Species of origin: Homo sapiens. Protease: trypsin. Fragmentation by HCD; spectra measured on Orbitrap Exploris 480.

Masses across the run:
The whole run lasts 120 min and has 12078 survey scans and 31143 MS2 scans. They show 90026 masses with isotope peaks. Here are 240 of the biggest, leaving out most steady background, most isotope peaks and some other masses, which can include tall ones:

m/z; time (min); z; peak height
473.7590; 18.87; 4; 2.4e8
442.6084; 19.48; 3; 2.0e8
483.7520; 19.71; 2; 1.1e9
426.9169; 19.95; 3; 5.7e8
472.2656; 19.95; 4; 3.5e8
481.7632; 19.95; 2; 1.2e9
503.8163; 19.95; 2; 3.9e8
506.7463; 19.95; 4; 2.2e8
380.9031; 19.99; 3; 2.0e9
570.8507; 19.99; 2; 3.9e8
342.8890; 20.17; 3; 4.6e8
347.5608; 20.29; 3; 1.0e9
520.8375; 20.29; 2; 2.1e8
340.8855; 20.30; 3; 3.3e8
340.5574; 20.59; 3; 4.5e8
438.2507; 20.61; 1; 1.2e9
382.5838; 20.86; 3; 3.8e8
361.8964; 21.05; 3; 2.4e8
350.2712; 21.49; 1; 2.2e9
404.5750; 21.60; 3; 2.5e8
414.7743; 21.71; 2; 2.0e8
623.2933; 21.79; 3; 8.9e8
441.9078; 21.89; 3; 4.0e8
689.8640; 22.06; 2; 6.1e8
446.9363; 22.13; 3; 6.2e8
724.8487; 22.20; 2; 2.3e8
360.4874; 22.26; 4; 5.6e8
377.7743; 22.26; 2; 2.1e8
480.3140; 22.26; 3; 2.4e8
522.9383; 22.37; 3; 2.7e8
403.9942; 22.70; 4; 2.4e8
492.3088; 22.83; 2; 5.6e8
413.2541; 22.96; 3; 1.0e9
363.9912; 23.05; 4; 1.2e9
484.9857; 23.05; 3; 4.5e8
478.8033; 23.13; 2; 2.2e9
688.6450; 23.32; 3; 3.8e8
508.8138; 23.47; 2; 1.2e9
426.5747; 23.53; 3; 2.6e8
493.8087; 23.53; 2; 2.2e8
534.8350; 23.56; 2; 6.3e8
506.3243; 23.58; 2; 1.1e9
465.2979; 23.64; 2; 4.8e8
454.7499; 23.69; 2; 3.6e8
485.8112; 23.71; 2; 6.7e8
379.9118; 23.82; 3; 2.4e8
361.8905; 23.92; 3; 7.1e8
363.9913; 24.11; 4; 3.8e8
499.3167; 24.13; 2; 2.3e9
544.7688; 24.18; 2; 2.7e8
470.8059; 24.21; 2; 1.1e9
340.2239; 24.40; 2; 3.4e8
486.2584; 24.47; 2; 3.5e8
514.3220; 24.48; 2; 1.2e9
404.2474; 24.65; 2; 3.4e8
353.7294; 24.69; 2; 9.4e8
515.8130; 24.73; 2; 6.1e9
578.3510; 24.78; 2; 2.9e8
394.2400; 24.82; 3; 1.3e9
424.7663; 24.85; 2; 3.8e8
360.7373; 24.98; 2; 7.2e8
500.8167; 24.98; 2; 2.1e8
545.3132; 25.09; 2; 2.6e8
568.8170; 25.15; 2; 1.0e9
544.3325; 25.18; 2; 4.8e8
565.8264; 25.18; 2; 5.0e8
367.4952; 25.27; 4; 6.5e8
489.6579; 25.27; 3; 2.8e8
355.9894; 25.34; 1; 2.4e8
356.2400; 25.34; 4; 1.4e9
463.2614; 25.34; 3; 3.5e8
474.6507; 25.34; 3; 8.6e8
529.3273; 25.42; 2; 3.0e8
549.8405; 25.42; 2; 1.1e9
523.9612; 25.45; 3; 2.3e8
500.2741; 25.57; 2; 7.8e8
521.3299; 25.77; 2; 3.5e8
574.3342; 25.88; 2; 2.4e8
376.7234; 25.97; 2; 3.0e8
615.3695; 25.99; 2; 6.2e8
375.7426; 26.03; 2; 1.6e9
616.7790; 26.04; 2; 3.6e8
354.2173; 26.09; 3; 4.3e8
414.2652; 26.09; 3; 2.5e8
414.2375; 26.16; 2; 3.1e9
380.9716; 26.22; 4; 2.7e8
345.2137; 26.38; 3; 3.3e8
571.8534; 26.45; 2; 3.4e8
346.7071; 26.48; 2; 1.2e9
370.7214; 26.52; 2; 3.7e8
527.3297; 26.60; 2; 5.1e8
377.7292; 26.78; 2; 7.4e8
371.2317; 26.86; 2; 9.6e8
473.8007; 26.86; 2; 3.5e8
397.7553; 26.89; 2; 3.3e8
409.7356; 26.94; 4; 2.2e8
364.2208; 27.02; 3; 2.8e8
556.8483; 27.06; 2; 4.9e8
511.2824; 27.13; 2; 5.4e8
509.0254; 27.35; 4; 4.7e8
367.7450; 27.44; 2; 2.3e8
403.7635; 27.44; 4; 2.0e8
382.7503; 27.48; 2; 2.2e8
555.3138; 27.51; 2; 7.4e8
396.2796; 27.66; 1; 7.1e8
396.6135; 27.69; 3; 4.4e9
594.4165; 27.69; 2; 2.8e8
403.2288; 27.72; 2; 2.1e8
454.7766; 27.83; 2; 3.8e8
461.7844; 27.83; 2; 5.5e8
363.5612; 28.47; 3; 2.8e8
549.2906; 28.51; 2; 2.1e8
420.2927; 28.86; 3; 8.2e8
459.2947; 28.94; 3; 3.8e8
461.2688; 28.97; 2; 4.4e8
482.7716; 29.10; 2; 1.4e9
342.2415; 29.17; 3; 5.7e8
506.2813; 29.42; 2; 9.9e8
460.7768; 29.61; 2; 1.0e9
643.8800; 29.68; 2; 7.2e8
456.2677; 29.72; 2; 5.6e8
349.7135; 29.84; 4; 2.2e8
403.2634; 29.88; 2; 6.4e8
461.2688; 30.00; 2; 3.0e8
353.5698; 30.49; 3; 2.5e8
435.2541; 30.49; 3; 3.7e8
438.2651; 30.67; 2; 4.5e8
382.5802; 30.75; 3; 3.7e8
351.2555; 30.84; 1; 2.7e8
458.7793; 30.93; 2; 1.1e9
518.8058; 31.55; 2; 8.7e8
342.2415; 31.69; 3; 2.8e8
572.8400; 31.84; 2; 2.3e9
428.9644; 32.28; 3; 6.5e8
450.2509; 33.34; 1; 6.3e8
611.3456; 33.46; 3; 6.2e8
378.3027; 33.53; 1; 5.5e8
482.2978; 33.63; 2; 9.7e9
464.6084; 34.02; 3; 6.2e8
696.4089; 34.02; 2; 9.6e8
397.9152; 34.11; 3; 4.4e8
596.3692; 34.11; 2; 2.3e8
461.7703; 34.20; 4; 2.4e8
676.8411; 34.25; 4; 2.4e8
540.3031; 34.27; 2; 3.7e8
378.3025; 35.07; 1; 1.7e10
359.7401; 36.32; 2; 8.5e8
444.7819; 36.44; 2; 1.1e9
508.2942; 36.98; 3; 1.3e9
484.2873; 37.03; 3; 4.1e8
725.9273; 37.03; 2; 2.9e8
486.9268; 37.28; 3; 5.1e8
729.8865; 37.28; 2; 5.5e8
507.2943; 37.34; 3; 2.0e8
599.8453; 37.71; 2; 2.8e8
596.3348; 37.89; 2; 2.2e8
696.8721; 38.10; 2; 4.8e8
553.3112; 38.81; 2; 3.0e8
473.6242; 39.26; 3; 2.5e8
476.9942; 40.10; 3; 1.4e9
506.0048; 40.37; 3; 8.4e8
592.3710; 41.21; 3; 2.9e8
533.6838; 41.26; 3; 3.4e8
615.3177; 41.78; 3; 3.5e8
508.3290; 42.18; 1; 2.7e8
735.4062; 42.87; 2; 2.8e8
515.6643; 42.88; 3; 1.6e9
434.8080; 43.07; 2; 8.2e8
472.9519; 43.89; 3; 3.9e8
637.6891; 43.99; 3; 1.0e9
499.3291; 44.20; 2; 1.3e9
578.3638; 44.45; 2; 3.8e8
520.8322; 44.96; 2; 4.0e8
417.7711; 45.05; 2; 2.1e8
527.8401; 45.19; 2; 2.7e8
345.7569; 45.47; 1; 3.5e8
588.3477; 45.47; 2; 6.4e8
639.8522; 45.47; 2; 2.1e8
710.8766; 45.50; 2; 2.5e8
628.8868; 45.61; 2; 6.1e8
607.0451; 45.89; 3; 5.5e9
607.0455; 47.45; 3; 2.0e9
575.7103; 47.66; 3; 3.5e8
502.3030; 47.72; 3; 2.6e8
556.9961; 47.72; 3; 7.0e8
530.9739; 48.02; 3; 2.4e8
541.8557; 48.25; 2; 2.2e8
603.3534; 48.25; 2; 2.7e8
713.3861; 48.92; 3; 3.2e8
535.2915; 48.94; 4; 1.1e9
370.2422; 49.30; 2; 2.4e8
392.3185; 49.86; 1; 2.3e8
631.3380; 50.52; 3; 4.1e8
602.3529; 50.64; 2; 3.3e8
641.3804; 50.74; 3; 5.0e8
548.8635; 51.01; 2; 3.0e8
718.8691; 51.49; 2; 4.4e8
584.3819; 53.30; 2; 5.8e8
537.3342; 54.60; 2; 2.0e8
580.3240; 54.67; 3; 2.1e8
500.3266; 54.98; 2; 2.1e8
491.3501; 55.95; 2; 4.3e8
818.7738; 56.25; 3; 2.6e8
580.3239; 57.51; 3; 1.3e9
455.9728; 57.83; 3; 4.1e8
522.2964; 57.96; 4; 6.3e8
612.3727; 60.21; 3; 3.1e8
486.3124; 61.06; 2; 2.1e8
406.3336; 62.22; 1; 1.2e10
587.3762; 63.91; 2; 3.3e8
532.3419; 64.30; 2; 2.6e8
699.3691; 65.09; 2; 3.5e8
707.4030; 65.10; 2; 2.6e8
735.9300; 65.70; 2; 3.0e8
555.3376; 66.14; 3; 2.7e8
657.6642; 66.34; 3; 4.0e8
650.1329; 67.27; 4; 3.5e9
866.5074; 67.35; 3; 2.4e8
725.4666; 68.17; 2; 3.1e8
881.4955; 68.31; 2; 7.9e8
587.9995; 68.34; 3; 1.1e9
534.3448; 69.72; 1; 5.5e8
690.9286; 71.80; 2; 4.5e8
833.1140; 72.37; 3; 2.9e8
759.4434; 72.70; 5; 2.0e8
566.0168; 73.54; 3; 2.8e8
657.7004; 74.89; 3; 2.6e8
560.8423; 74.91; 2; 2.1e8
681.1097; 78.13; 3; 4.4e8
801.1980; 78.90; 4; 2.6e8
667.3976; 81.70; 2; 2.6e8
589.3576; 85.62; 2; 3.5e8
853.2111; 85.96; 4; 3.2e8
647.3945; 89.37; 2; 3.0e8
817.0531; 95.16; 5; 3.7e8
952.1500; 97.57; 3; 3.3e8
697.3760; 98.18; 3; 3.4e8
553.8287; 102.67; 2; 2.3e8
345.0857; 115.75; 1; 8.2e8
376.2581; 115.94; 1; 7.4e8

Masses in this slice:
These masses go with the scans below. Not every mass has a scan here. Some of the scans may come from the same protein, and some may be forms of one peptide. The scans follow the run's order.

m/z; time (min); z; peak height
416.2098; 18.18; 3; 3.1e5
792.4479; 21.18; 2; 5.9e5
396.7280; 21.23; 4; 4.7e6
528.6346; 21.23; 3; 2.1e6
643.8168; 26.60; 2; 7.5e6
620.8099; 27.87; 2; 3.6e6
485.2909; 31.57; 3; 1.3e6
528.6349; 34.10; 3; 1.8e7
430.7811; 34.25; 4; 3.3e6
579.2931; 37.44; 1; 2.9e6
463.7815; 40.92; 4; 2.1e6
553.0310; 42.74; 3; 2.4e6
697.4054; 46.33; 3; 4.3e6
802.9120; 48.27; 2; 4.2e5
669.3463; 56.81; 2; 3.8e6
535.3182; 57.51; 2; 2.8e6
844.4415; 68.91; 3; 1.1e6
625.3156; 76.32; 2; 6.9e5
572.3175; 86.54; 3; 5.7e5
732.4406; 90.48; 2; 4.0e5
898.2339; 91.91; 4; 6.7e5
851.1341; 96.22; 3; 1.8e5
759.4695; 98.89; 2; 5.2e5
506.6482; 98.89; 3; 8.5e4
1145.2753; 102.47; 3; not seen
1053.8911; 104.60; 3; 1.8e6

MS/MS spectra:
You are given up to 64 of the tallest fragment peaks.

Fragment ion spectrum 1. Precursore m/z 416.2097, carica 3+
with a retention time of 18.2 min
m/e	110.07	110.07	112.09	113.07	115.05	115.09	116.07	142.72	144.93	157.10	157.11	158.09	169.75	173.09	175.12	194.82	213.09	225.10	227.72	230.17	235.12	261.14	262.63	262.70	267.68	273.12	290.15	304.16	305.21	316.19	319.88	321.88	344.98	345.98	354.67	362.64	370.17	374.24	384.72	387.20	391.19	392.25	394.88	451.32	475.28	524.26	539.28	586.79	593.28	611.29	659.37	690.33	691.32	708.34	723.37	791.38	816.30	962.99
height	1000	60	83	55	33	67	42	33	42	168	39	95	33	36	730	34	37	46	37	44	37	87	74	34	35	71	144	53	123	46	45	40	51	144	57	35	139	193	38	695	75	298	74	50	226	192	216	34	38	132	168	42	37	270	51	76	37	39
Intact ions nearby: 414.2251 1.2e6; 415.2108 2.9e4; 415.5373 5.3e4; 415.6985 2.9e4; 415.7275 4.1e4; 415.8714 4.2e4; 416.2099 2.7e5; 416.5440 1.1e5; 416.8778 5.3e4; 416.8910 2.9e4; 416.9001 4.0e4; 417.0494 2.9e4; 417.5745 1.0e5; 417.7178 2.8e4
Sequences that fit:
#1 (tmtpro)-SM(ox)PSHPDR [secure]
Identified fragments: 110.07 Imm-H, 112.09 Imm-R-NH3, 157.11 y1-H2O+, 158.09 y1-NH3+, 175.12 y1+, 213.09 internal PD, 225.10 internal SH, 235.12 internal HP, 262.63 y4++, 273.12 y2-NH3+, 290.15 y2+, 305.21 tag ion, 354.67 y6++, 370.17 y3-NH3+, 387.20 y3+, 392.25 b1+, 394.88 prec-CH4SO+++, 475.28 b2-CH4SO+, 524.26 y4+, 539.28 b2+, 593.28 y5-H2O+, 611.29 y5+, 659.37 b4-CH4SO+, 690.33 y6-H2O+, 691.32 y6-NH3+, 708.34 y6+, 723.37 b4+, 791.38 y7-CH4SO+

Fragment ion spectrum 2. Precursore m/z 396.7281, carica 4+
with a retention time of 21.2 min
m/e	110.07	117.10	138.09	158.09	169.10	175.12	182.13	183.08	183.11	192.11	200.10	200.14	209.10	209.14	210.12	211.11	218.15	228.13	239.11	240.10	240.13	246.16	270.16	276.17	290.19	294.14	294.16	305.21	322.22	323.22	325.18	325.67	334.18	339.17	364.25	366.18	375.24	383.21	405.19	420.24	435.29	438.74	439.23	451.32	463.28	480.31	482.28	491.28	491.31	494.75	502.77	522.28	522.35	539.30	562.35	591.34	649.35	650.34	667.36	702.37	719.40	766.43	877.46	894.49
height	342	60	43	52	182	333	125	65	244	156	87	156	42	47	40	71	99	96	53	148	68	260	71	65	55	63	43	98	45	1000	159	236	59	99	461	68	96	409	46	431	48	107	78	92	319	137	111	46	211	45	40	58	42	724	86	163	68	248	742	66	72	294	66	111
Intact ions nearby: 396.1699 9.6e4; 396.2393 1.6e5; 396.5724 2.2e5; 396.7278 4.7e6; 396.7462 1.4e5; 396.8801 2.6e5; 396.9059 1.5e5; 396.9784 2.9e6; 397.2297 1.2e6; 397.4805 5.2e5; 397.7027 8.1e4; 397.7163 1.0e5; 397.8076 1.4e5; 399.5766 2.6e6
Sequences that fit:
#1 (tmtpro)-VSAQQVQGVHAR [secure]
Identified fragments: 110.07 Imm-H, 158.09 y1-NH3+, 175.12 y1+, 192.11 y3++, 200.10 internal AQ, 200.14 internal QV-CO, 209.10 internal HA, 228.13 internal QV, 246.16 y2+, 270.16 y5++, 294.16 internal GVH, 305.21 tag ion, 325.67 y6-NH3++, 334.18 y6++, 366.18 y3-NH3+, 383.21 y3+, 439.23 y8-NH3++, 482.28 y4+, 491.31 b2+, 522.28 y5-NH3+, 539.30 y5+, 562.35 b3+, 650.34 y6-NH3+, 667.36 y6+, 766.43 y7+, 877.46 y8-NH3+, 894.49 y8+

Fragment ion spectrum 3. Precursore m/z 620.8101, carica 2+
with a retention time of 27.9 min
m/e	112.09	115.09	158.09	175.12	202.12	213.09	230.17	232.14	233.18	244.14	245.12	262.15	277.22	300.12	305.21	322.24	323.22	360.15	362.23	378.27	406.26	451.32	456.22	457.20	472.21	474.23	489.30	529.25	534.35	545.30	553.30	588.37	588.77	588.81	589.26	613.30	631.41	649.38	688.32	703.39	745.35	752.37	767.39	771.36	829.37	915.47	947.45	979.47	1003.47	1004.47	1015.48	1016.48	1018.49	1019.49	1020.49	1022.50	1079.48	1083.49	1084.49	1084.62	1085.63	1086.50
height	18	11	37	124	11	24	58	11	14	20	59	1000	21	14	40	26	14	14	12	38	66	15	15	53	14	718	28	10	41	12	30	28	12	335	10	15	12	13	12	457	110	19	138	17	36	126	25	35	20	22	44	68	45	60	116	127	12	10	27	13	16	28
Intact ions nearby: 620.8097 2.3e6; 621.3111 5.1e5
Sequences that fit:
#1 (tmtpro)-TM(ox)VDPN(deam)SR [secure]
Identified fragments: 112.09 Imm-R-NH3, 158.09 y1-NH3+, 175.12 y1+, 213.09 internal DP, 244.14 y2-H2O+, 245.12 y2-NH3+, 262.15 y2+, 300.12 internal PN(deam)S, 305.21 tag ion, 360.15 y3-NH3+, 378.27 a1+, 406.26 b1+, 456.22 y4-H2O+, 457.20 y4-NH3+, 474.23 y4+, 489.30 b2-CH4SO+, 553.30 b2+, 588.37 b3-CH4SO+, 588.81 prec-CH4SO++, 589.26 y5+, 688.32 y6+, 703.39 b4-CH4SO+, 767.39 b4+, 771.36 y7-CH4SO+, 915.47 b6-CH4SO+, 979.47 b6+

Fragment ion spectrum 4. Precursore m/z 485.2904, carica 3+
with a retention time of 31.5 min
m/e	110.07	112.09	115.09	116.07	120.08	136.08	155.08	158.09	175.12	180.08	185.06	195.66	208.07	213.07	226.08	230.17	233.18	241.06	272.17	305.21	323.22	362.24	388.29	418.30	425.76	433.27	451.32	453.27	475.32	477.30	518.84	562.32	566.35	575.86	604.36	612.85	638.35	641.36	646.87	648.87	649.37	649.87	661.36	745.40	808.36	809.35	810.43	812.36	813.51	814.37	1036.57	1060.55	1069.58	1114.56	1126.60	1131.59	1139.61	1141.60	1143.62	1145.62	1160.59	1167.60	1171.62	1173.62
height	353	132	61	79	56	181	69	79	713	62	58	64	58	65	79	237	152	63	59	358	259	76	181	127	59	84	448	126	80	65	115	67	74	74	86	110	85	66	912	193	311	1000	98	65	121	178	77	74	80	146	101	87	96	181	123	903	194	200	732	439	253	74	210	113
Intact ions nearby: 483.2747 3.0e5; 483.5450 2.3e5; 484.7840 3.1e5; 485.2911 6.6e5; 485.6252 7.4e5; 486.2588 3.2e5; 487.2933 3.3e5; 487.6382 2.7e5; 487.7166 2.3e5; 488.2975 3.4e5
Sequences that fit:
#1 (tmtpro)-IGEK(tmtpro)NER [probable]
Identified fragments: 112.09 Imm-R-NH3, 158.09 y1-NH3+, 175.12 y1+, 305.21 tag ion, 418.30 b1+, 425.76 y4++, 475.32 b2+, 518.84 b4++, 575.86 b5++, 604.36 b3+, 1036.57 y6+

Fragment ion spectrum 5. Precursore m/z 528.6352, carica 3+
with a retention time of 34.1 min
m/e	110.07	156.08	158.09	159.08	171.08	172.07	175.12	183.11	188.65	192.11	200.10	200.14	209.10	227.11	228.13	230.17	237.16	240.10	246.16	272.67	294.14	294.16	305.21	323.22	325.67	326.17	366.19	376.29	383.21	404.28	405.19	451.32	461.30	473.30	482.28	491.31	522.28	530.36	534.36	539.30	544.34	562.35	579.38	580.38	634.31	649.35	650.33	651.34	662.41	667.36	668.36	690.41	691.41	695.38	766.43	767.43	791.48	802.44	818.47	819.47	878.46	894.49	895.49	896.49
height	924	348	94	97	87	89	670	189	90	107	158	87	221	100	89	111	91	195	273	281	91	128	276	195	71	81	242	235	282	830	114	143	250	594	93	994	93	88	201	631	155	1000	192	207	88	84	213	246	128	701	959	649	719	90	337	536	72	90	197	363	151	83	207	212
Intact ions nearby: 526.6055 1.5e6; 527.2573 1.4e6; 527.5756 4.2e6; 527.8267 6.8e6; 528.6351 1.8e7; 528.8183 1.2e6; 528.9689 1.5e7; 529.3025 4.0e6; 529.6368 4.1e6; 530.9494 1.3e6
Same neutral mass as scan 2, in a different charge state, but 13 min later. The peaks in common include scan 2's y2+, y3+, y3++, y4+, y5+, y6+, y7+ and y8+.
Sequences that fit:
#1 (tmtpro)-VSAQQVQGVHAR [secure]
Identified fragments: 110.07 Imm-H, 158.09 y1-NH3+, 159.08 internal SA, 175.12 y1+, 192.11 y3++, 200.10 internal AQ, 200.14 internal QV-CO, 209.10 internal HA, 228.13 internal QV, 246.16 y2+, 294.16 internal GVH, 305.21 tag ion, 325.67 y6-NH3++, 366.19 y3-NH3+, 376.29 a1+, 383.21 y3+, 404.28 b1+, 473.30 b2-H2O+, 482.28 y4+, 491.31 b2+, 522.28 y5-NH3+, 534.36 a3+, 539.30 y5+, 544.34 b3-H2O+, 562.35 b3+, 650.33 y6-NH3+, 662.41 a4+, 667.36 y6+, 690.41 b4+, 766.43 y7+, 818.47 b5+, 894.49 y8+

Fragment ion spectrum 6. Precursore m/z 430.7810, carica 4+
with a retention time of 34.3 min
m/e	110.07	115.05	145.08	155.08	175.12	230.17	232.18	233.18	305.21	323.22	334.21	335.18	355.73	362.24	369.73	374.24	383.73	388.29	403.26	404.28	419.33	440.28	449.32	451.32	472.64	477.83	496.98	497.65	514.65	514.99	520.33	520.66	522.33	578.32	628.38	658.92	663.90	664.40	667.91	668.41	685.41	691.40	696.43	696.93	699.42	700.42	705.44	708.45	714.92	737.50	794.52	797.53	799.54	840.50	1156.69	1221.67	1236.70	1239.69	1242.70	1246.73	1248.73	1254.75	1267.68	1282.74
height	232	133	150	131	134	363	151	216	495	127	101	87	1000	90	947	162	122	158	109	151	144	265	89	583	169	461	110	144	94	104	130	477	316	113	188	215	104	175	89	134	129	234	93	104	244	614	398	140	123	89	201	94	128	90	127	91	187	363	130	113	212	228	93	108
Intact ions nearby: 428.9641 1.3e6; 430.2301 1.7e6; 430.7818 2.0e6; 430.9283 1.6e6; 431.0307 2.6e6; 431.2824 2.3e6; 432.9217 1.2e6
Sequences that fit: unassigned

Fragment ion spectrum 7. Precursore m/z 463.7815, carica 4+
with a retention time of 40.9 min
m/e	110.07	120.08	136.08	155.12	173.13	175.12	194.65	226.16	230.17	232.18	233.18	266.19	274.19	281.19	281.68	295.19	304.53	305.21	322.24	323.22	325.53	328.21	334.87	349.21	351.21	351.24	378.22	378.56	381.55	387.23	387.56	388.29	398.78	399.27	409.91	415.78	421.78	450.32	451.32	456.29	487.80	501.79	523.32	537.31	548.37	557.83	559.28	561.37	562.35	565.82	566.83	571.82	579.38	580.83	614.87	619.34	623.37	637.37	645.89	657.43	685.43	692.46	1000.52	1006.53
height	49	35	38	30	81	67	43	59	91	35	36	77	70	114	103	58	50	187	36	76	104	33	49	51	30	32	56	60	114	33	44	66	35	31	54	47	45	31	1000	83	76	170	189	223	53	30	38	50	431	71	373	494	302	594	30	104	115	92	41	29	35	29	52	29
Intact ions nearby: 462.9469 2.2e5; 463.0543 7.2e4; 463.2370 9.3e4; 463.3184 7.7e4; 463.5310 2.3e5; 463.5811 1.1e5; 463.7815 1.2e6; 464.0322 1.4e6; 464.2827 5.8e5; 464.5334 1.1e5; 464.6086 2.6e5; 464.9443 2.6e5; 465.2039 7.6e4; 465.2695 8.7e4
Sequences that fit:
#1 K(tmtpro)C(cam)LRNPSIQK(tmtpro) [outside chance]
#2 (tmtpro)-KC(cam)LRNPSIQK(tmtpro) [outside chance]
Positional isomers that this scan does not fully resolve.
Identified fragments for the first candidate: 226.16 y1++, 281.68 y2-NH3++, 305.21 tag ion, 387.56 b7+++, 451.32 y1+, 537.31 b6++, 561.37 y2-H2O+, 562.35 y2-NH3+, 571.82 b7-H2O++, 579.38 y2+, 580.83 b7++, 637.37 b8++, 692.46 y3+

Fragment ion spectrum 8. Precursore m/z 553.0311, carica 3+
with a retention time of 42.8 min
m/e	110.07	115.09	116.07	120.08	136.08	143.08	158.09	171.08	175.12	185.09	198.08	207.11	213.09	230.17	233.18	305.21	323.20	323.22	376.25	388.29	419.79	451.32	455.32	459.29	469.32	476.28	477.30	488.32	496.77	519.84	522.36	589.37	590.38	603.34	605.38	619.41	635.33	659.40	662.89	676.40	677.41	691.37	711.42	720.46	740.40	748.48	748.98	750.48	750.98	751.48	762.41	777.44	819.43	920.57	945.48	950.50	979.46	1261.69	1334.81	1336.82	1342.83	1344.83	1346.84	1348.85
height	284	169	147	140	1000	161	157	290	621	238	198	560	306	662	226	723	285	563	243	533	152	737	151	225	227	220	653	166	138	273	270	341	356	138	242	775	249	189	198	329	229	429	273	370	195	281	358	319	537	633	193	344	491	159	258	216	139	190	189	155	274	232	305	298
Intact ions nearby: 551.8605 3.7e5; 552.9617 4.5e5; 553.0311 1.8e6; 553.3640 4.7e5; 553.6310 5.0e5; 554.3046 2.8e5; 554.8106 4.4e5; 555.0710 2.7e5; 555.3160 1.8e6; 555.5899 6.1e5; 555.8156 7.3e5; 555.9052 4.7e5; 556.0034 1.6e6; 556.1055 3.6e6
Sequences that fit:
#1 (tmtpro)-K(tmtpro)TVTPAK(tmtpro) [probable]
Identified fragments: 305.21 tag ion, 419.79 b2++, 451.32 y1+, 469.32 b3++, 519.84 b4++, 522.36 y2+, 619.41 y3+, 720.46 y4+, 920.57 y6+

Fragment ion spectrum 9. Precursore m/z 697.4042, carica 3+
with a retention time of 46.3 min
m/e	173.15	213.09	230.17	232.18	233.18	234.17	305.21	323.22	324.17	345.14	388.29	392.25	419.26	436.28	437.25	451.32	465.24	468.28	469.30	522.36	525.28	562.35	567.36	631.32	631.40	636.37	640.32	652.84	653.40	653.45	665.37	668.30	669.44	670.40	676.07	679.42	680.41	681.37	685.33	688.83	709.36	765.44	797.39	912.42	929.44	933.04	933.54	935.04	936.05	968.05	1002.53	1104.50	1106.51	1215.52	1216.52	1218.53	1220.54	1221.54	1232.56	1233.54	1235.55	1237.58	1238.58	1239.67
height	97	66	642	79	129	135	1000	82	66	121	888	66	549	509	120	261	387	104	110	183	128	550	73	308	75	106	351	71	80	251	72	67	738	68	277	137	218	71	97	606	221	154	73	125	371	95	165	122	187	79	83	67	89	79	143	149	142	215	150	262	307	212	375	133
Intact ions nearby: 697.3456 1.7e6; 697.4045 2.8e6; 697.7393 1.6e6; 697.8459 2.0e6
Sequences that fit:
#1 (tmtpro)-K(tmtpro)AEM(ox)LQNEAK(tmtpro) [probable]
Identified fragments: 305.21 tag ion, 451.32 y1+, 469.30 b3++, 522.36 y2+, 676.07 prec-CH4SO+++, 765.44 y4+

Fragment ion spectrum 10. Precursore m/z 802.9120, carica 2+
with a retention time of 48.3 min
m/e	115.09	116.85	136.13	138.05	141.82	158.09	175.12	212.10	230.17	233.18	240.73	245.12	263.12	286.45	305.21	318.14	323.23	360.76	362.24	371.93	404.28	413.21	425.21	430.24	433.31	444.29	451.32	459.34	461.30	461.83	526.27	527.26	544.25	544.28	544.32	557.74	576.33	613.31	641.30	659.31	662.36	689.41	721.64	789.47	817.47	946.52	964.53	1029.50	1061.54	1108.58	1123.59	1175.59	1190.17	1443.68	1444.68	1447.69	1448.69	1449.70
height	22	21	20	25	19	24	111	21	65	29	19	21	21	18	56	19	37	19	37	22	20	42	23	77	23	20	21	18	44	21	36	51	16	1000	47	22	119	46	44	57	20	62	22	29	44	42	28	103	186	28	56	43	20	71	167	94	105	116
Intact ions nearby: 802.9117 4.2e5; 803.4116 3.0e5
Sequences that fit:
#1 (tmtpro)-GVDLQEN(deam)NPASR [secure]
Identified fragments: 158.09 y1-NH3+, 175.12 y1+, 212.10 internal NP, 245.12 y2-NH3+, 305.21 tag ion, 362.24 b1+, 413.21 y4-NH3+, 430.24 y4+, 433.31 a2+, 461.30 b2+, 526.27 y5-H2O+, 527.26 y5-NH3+, 544.28 y5+, 576.33 b3+, 641.30 y6-H2O+, 659.31 y6+, 689.41 b4+, 789.47 a5+, 817.47 b5+, 946.52 b6+, 1029.50 y9+, 1061.54 b7+, 1175.59 b8+

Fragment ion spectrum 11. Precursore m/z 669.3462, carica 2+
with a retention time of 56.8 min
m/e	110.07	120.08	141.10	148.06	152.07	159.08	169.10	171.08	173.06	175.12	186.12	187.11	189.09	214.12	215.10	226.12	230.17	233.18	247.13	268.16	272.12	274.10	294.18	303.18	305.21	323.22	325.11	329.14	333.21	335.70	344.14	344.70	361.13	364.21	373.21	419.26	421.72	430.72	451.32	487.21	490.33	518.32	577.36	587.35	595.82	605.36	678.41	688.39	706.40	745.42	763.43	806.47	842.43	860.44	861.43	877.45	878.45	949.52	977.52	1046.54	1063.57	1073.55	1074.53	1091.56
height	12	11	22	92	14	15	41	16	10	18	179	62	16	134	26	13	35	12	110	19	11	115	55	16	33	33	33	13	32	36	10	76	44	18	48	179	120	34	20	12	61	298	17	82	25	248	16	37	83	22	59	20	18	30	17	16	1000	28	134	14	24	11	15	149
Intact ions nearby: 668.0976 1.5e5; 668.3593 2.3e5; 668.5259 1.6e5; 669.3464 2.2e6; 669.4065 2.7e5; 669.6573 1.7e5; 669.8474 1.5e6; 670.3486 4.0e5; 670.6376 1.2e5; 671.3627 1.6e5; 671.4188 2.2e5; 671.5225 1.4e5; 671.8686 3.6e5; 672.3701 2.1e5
Sequences that fit:
#1 (tmtpro)-NVSTGDVNVE [secure]
Identified fragments: 148.06 y1+, 159.08 internal TG, 169.10 internal VS-H2O, 171.08 internal ST-H2O, 173.06 internal GD, 186.12 internal VN-CO, 187.11 internal VS, 189.09 internal ST, 214.12 internal VN, 215.10 internal DV, 247.13 y2+, 272.12 internal GDV, 274.10 internal TGD, 305.21 tag ion, 329.14 internal DVN, 344.14 y3-NH3+, 361.13 internal STGD, 419.26 b1+, 490.33 a2+, 518.32 b2+, 577.36 a3+, 587.35 b3-H2O+, 605.36 b3+, 678.41 a4+, 688.39 b4-H2O+, 706.40 b4+, 745.42 b5-H2O+, 763.43 b5+, 860.44 b6-H2O+, 861.43 b6-NH3+, 878.45 b6+, 949.52 a7+, 977.52 b7+, 1063.57 a8+, 1073.55 b8-H2O+, 1074.53 b8-NH3+, 1091.56 b8+

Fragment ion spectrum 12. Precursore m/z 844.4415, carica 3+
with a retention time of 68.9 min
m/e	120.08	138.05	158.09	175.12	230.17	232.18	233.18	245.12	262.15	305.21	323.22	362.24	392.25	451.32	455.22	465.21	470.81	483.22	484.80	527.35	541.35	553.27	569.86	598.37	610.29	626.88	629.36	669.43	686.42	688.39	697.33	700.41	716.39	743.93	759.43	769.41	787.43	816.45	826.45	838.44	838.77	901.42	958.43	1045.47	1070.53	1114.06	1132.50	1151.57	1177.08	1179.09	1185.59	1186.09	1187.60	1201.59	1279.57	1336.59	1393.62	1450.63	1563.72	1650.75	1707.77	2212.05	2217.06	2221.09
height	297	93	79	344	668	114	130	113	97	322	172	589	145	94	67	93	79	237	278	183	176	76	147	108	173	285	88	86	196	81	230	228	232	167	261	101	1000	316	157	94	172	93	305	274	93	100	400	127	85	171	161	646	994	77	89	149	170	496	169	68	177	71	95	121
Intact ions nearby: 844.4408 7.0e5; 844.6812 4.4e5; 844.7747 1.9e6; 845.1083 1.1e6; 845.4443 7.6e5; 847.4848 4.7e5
Sequences that fit:
#1 (tmtpro)-SK(tmtpro)GSLGGGFSSGGFSGGSFSR [secure]
Identified fragments: 120.08 Imm-F, 158.09 y1-NH3+, 175.12 y1+, 245.12 y2-NH3+, 262.15 y2+, 305.21 tag ion, 392.25 b1+, 484.80 b4++, 541.35 b5++, 553.27 y5+, 569.86 b6++, 598.37 b7++, 610.29 y6+, 626.88 b8++, 697.33 y7+, 700.41 b9++, 743.93 b10++, 838.44 prec-H2O+++, 838.77 prec-NH3+++, 901.42 y9+, 958.43 y10+, 1045.47 y11+, 1070.53 y20++, 1132.50 y12+, 1179.09 b20++, 1279.57 y13+, 1336.59 y14+, 1393.62 y15+, 1450.63 y16+, 1563.72 y17+, 1650.75 y18+, 1707.77 y19+

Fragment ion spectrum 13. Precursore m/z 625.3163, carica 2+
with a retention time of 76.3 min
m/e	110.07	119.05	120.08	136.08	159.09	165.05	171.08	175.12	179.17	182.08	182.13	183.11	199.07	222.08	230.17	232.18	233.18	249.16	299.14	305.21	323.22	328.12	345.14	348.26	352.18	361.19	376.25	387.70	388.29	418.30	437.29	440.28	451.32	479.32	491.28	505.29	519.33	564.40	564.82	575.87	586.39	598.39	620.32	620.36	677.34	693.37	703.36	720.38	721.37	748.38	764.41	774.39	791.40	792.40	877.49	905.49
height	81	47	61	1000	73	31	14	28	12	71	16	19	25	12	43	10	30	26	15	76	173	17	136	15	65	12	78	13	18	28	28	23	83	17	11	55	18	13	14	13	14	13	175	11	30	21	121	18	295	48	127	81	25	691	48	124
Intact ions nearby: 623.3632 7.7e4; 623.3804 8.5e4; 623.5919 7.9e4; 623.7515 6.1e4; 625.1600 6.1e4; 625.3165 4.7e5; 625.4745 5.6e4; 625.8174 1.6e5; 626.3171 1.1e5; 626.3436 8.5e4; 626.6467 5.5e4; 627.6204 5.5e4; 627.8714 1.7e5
Sequences that fit:
#1 (tmtpro)-AEDTALYY [favoured]
#2 (tmtpro)-AEDTAIYY [outside chance]
These differ only by I and L, which have the same mass.
Identified fragments for the first candidate: 136.08 Imm-Y, 182.08 y1+, 305.21 tag ion, 345.14 y2+, 348.26 a1+, 376.25 b1+, 505.29 b2+, 620.32 b3+, 693.37 a4+, 703.36 b4-H2O+, 721.37 b4+, 764.41 a5+, 774.39 b5-H2O+, 792.40 b5+, 877.49 a6+, 905.49 b6+

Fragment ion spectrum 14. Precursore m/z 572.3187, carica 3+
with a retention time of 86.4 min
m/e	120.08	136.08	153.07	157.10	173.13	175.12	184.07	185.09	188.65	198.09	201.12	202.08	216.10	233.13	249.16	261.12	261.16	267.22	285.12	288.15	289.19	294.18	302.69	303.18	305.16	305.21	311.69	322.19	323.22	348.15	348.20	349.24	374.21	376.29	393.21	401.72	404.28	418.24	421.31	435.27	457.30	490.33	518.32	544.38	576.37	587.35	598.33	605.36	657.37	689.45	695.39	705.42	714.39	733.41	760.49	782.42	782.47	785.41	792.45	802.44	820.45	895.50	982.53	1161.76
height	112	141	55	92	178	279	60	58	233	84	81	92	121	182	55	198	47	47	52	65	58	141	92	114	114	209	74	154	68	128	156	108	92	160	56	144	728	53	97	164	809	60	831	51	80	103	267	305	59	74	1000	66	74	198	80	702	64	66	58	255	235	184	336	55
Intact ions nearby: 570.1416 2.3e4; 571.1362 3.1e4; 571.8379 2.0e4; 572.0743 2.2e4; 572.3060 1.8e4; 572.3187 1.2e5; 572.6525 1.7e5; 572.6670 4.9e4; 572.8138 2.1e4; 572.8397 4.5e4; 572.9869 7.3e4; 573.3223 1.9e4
Sequences that fit:
#1 (tmtpro)-VNSQSLSPYLFR [secure]
Identified fragments: 120.08 Imm-F, 136.08 Imm-Y, 157.10 internal SP-CO, 173.13 internal SL-CO, 175.12 y1+, 184.07 internal NS-H2O, 185.09 internal SP, 198.09 internal SQ-H2O, 201.12 internal SL, 202.08 internal NS, 216.10 internal SQ, 233.13 internal PY-CO, 261.12 internal PY, 261.16 internal LF, 288.15 internal SLS, 305.16 y2-NH3+, 305.21 tag ion, 322.19 y2+, 348.15 internal SPY, 348.20 y5++, 374.21 internal PYL, 376.29 a1+, 404.28 b1+, 418.24 y3-NH3+, 435.27 y3+, 490.33 a2+, 518.32 b2+, 587.35 b3-H2O+, 598.33 y4+, 605.36 b3+, 695.39 y5+, 705.42 a4+, 733.41 b4+, 782.42 y6+, 792.45 a5+, 802.44 b5-H2O+, 820.45 b5+, 895.50 y7+, 982.53 y8+

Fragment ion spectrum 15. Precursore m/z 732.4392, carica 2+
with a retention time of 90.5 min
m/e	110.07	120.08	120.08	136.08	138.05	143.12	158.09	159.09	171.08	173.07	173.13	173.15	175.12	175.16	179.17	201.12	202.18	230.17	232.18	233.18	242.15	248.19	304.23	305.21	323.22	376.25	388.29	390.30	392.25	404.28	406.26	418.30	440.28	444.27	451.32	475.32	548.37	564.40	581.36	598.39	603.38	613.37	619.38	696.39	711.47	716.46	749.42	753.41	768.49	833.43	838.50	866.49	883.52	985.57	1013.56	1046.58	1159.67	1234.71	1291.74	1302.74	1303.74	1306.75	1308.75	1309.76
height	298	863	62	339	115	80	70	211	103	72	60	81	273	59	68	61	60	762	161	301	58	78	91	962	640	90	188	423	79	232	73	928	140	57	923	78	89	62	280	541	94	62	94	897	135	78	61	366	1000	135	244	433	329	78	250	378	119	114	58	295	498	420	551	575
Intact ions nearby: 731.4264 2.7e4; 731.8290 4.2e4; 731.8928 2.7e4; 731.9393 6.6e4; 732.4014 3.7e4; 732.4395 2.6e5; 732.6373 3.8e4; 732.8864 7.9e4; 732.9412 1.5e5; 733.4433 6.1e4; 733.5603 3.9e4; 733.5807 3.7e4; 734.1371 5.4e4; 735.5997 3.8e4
Sequences that fit:
#1 (tmtpro)-LYDGLFK(tmtpro) [secure]
Identified fragments: 120.08 Imm-F, 136.08 Imm-Y, 305.21 tag ion, 390.30 a1+, 418.30 b1+, 451.32 y1+, 581.36 b2+, 598.39 y2+, 696.39 b3+, 711.47 y3+, 753.41 b4+, 768.49 y4+, 838.50 a5+, 866.49 b5+, 883.52 y5+, 985.57 a6+, 1013.56 b6+, 1046.58 y6+

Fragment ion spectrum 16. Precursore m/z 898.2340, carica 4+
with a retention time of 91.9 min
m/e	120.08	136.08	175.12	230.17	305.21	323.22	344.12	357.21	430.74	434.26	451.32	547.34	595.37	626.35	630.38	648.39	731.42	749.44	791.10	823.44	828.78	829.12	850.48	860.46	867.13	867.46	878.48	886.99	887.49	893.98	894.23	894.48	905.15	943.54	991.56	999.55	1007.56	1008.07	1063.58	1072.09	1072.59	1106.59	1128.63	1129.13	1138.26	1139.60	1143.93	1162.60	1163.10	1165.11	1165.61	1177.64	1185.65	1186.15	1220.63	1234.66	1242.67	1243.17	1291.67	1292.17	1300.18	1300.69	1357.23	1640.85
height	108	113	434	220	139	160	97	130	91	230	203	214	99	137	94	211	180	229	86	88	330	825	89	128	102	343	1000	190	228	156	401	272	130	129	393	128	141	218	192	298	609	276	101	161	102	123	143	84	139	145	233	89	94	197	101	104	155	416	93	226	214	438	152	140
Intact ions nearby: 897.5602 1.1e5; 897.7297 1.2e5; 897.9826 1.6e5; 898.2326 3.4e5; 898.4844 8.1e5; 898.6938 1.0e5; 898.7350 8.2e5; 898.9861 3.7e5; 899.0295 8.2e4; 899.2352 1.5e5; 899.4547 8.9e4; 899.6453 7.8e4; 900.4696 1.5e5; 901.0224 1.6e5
Sequences that fit:
#1 (tmtpro)-ELTTEIDNNIEQISSYK(tmtpro)SEITELRR [secure]
Identified fragments: 136.08 Imm-Y, 175.12 y1+, 305.21 tag ion, 344.12 internal DNN, 434.26 b1+, 547.34 b2+, 630.38 b3-H2O+, 648.39 b3+, 731.42 b4-H2O+, 749.44 b4+, 828.78 y18+++, 829.12 y18+++ 13C, 850.48 a5+, 860.46 b5-H2O+, 867.13 y19+++, 878.48 b5+, 886.99 y12++, 887.49 y12++ 13C, 893.98 prec-NH3++++, 894.23 prec-NH3++++ 13C, 894.48 prec-NH3++++ 13C2, 943.54 y13++, 991.56 b6+, 1007.56 y14++, 1008.07 y14++ 13C, 1063.58 y15-NH3++, 1072.09 y15++, 1072.59 y15++ 13C, 1106.59 b7+, 1128.63 y16++, 1129.13 y16++ 13C, 1185.65 y17++, 1186.15 y17++ 13C, 1220.63 b8+, 1242.67 y18++, 1243.17 y18++ 13C, 1291.67 y19-NH3++, 1292.17 y19-NH3++ 13C, 1300.18 y19++, 1300.69 y19++ 13C

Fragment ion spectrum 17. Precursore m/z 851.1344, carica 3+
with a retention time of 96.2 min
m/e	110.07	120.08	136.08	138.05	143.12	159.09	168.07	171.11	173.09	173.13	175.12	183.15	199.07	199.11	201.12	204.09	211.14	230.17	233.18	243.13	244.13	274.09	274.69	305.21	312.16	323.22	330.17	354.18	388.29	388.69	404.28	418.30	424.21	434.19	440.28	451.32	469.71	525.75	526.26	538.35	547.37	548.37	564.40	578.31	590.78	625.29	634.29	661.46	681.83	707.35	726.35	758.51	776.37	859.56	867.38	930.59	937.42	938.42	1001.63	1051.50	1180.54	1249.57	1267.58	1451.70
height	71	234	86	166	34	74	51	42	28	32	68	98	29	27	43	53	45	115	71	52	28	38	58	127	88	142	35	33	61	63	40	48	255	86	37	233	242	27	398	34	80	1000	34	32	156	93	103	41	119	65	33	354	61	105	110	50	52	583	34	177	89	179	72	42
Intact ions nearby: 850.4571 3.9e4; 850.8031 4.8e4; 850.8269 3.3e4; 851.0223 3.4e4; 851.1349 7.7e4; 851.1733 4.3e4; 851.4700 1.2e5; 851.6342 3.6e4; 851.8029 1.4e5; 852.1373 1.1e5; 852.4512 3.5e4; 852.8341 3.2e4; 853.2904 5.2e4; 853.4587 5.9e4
Sequences that fit:
#1 (tmtpro)-GTDEC(cam)AIESIAVAATPIPK(tmtpro) [secure]
Identified fragments: 143.12 internal AV-CO, 171.11 internal AV, 173.09 internal AT, 173.13 internal SI-CO, 183.15 internal PI-CO, 199.11 internal TP, 201.12 internal SI, 211.14 internal PI, 243.13 internal IE, 244.13 internal AAT, 274.69 y2++, 305.21 tag ion, 312.16 internal IES-H2O, 330.17 internal IES, 451.32 y1+, 548.37 y2+, 578.31 b3+, 661.46 y3+, 707.35 b4+, 758.51 y4+, 859.56 y5+, 867.38 b5+, 930.59 y6+, 938.42 b6+, 1001.63 y7+, 1051.50 b7+, 1180.54 b8+, 1249.57 b9-H2O+, 1267.58 b9+, 1451.70 b11+

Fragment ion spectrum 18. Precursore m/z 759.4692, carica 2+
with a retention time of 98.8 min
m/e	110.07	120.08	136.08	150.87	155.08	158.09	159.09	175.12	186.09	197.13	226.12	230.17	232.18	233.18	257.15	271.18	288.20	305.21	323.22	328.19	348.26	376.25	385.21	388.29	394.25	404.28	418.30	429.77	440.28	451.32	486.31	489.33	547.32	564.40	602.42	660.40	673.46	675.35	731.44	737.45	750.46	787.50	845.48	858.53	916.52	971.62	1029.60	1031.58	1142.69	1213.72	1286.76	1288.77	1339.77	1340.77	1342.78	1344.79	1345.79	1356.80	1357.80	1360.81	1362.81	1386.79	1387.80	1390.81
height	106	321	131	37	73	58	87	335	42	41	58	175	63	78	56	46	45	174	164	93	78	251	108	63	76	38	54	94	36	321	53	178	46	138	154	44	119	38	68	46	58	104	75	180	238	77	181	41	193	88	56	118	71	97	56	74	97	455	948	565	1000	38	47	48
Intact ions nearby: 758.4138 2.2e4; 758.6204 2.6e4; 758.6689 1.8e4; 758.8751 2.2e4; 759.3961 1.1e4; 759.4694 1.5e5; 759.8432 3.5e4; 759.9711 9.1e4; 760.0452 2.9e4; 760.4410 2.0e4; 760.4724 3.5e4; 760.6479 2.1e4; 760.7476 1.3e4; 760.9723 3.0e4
Sequences that fit:
#1 (tmtpro)-ALLANALTSALR [secure]
Identified fragments: 158.09 y1-NH3+, 175.12 y1+, 271.18 y2-NH3+, 288.20 y2+, 305.21 tag ion, 348.26 a1+, 376.25 b1+, 489.33 b2+, 547.32 y5+, 602.42 b3+, 660.40 y6+, 673.46 b4+, 731.44 y7+, 750.46 prec-H2O++, 787.50 b5+, 845.48 y8+, 858.53 b6+, 916.52 y9+, 971.62 b7+, 1029.60 y10+, 1142.69 y11+

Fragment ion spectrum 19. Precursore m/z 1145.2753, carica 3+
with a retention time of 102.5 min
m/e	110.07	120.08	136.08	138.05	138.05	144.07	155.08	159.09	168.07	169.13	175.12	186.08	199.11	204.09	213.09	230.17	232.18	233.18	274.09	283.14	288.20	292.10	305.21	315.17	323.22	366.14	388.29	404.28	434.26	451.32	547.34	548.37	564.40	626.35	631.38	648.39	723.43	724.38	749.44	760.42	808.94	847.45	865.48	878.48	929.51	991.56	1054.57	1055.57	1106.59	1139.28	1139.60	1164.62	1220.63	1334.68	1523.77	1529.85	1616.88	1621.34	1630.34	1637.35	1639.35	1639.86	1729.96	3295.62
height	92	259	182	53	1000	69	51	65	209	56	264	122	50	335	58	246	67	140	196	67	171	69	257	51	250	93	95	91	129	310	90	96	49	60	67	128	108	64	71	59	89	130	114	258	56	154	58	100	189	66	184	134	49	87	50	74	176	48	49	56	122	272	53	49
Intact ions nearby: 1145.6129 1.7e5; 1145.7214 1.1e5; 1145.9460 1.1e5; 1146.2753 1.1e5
Against scan 16, this peptide measures about 156.10 Da lighter. Recurring here: scan 16's b2+, b3+, b4+, b5+, b6+, b7+, b8+ and y1+. Shifted by that mass, divided by the ion's charge: scan 16's y12++ to 808.94 (y11++ here), y13++ to 865.48 (y12++ here), y14++ to 929.51 (y13++ here), y18++ to 1164.62 (y17++ here).
Sequences that fit:
#1 (tmtpro)-ELTTEIDNNIEQISSYK(tmtpro)SEITELR [secure]
Identified fragments: 136.08 Imm-Y, 175.12 y1+, 288.20 y2+, 305.21 tag ion, 434.26 b1+, 547.34 b2+, 631.38 y5+, 648.39 b3+, 749.44 b4+, 760.42 y6+, 808.94 y11++, 847.45 y7+, 865.48 y12++, 878.48 b5+, 929.51 y13++, 991.56 b6+, 1106.59 b7+, 1139.28 prec-H2O+++, 1139.60 prec-NH3+++, 1164.62 y17++, 1220.63 b8+, 1334.68 b9+, 1529.85 y10+, 1616.88 y11+, 1621.34 b23-H2O++, 1630.34 b23++, 1729.96 y12+

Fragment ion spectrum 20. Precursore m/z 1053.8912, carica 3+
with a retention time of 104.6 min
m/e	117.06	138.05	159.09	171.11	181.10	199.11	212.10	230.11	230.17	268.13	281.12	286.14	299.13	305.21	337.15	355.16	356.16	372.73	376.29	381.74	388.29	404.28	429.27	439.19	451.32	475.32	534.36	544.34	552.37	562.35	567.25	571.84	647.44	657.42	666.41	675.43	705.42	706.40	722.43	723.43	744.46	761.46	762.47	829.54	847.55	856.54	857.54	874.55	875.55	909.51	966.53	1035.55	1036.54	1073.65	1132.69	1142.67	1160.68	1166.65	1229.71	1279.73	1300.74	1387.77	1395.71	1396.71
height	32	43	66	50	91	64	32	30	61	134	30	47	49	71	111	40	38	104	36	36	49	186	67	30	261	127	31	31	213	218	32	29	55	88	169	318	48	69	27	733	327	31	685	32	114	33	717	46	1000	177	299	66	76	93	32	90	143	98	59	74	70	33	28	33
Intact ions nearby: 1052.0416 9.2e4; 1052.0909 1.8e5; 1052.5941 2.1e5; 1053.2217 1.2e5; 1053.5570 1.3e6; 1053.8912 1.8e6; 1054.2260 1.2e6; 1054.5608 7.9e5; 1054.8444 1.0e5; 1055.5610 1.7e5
Sequences that fit: unassigned

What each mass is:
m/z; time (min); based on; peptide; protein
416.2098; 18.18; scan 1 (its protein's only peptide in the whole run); (tmtpro)-SM(ox)PSHPDR; TNFSF13 (or a close relative) (rests on one peptide)
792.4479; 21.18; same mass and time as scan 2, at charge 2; (tmtpro)-VSAQQVQGVHAR; SPP2
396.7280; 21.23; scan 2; (tmtpro)-VSAQQVQGVHAR; SPP2
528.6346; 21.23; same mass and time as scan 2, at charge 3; (tmtpro)-VSAQQVQGVHAR; SPP2
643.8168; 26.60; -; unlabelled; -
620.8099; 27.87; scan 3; (tmtpro)-TM(ox)VDPN(deam)SR; PARVA
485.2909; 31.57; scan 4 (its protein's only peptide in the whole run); (tmtpro)-IGEK(tmtpro)NER; CPA3 (rests on one peptide)
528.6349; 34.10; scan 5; (tmtpro)-VSAQQVQGVHAR; SPP2
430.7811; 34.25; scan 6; unlabelled; -
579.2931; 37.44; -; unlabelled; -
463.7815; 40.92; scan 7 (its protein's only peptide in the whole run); K(tmtpro)C(cam)LRNPSIQK(tmtpro) (only a guess); SPON1, if the peptide is right (rests on one peptide)
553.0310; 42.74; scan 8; (tmtpro)-K(tmtpro)TVTPAK(tmtpro); NCL
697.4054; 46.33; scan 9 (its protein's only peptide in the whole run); (tmtpro)-K(tmtpro)AEM(ox)LQNEAK(tmtpro); LAMB1 (rests on one peptide)
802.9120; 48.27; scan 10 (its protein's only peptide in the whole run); (tmtpro)-GVDLQEN(deam)NPASR; RAB5C (rests on one peptide)
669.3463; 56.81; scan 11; (tmtpro)-NVSTGDVNVE; KRT10 (or a close relative), a contaminant
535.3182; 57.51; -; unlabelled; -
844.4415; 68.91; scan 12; (tmtpro)-SK(tmtpro)GSLGGGFSSGGFSGGSFSR; KRT10 (or a close relative), a contaminant
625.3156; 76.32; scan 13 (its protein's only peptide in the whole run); (tmtpro)-AEDTALYY (I or L uncertain); IGHV3-43D (or a close relative) (rests on one peptide)
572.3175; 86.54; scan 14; (tmtpro)-VNSQSLSPYLFR; SPP2
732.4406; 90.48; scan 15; (tmtpro)-LYDGLFK(tmtpro); DDB1
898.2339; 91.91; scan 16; (tmtpro)-ELTTEIDNNIEQISSYK(tmtpro)SEITELRR; KRT10 (or a close relative), a contaminant
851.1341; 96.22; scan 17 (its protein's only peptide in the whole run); (tmtpro)-GTDEC(cam)AIESIAVAATPIPK(tmtpro); CTSC (rests on one peptide)
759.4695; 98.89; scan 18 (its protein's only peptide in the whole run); (tmtpro)-ALLANALTSALR; TMEM33 (rests on one peptide)
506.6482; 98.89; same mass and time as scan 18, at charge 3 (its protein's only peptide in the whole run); (tmtpro)-ALLANALTSALR; TMEM33 (rests on one peptide)
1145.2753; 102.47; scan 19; (tmtpro)-ELTTEIDNNIEQISSYK(tmtpro)SEITELR; KRT10 (or a close relative), a contaminant
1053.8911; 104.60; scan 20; unlabelled; -

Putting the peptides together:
- Scans 2, 5 and 14: 2 peptides of Secreted phosphoprotein 24 (SPP2, Q13103). These scans cover residues 51-62 and 122-133 of its 211 residues.
- Scans 11, 12, 16 and 19: 4 peptides of Keratin, type I cytoskeletal 10 (KRT10, P13645), a common contaminant. These scans cover residues 39-59, 296-305 and 346-370 of its 584 residues.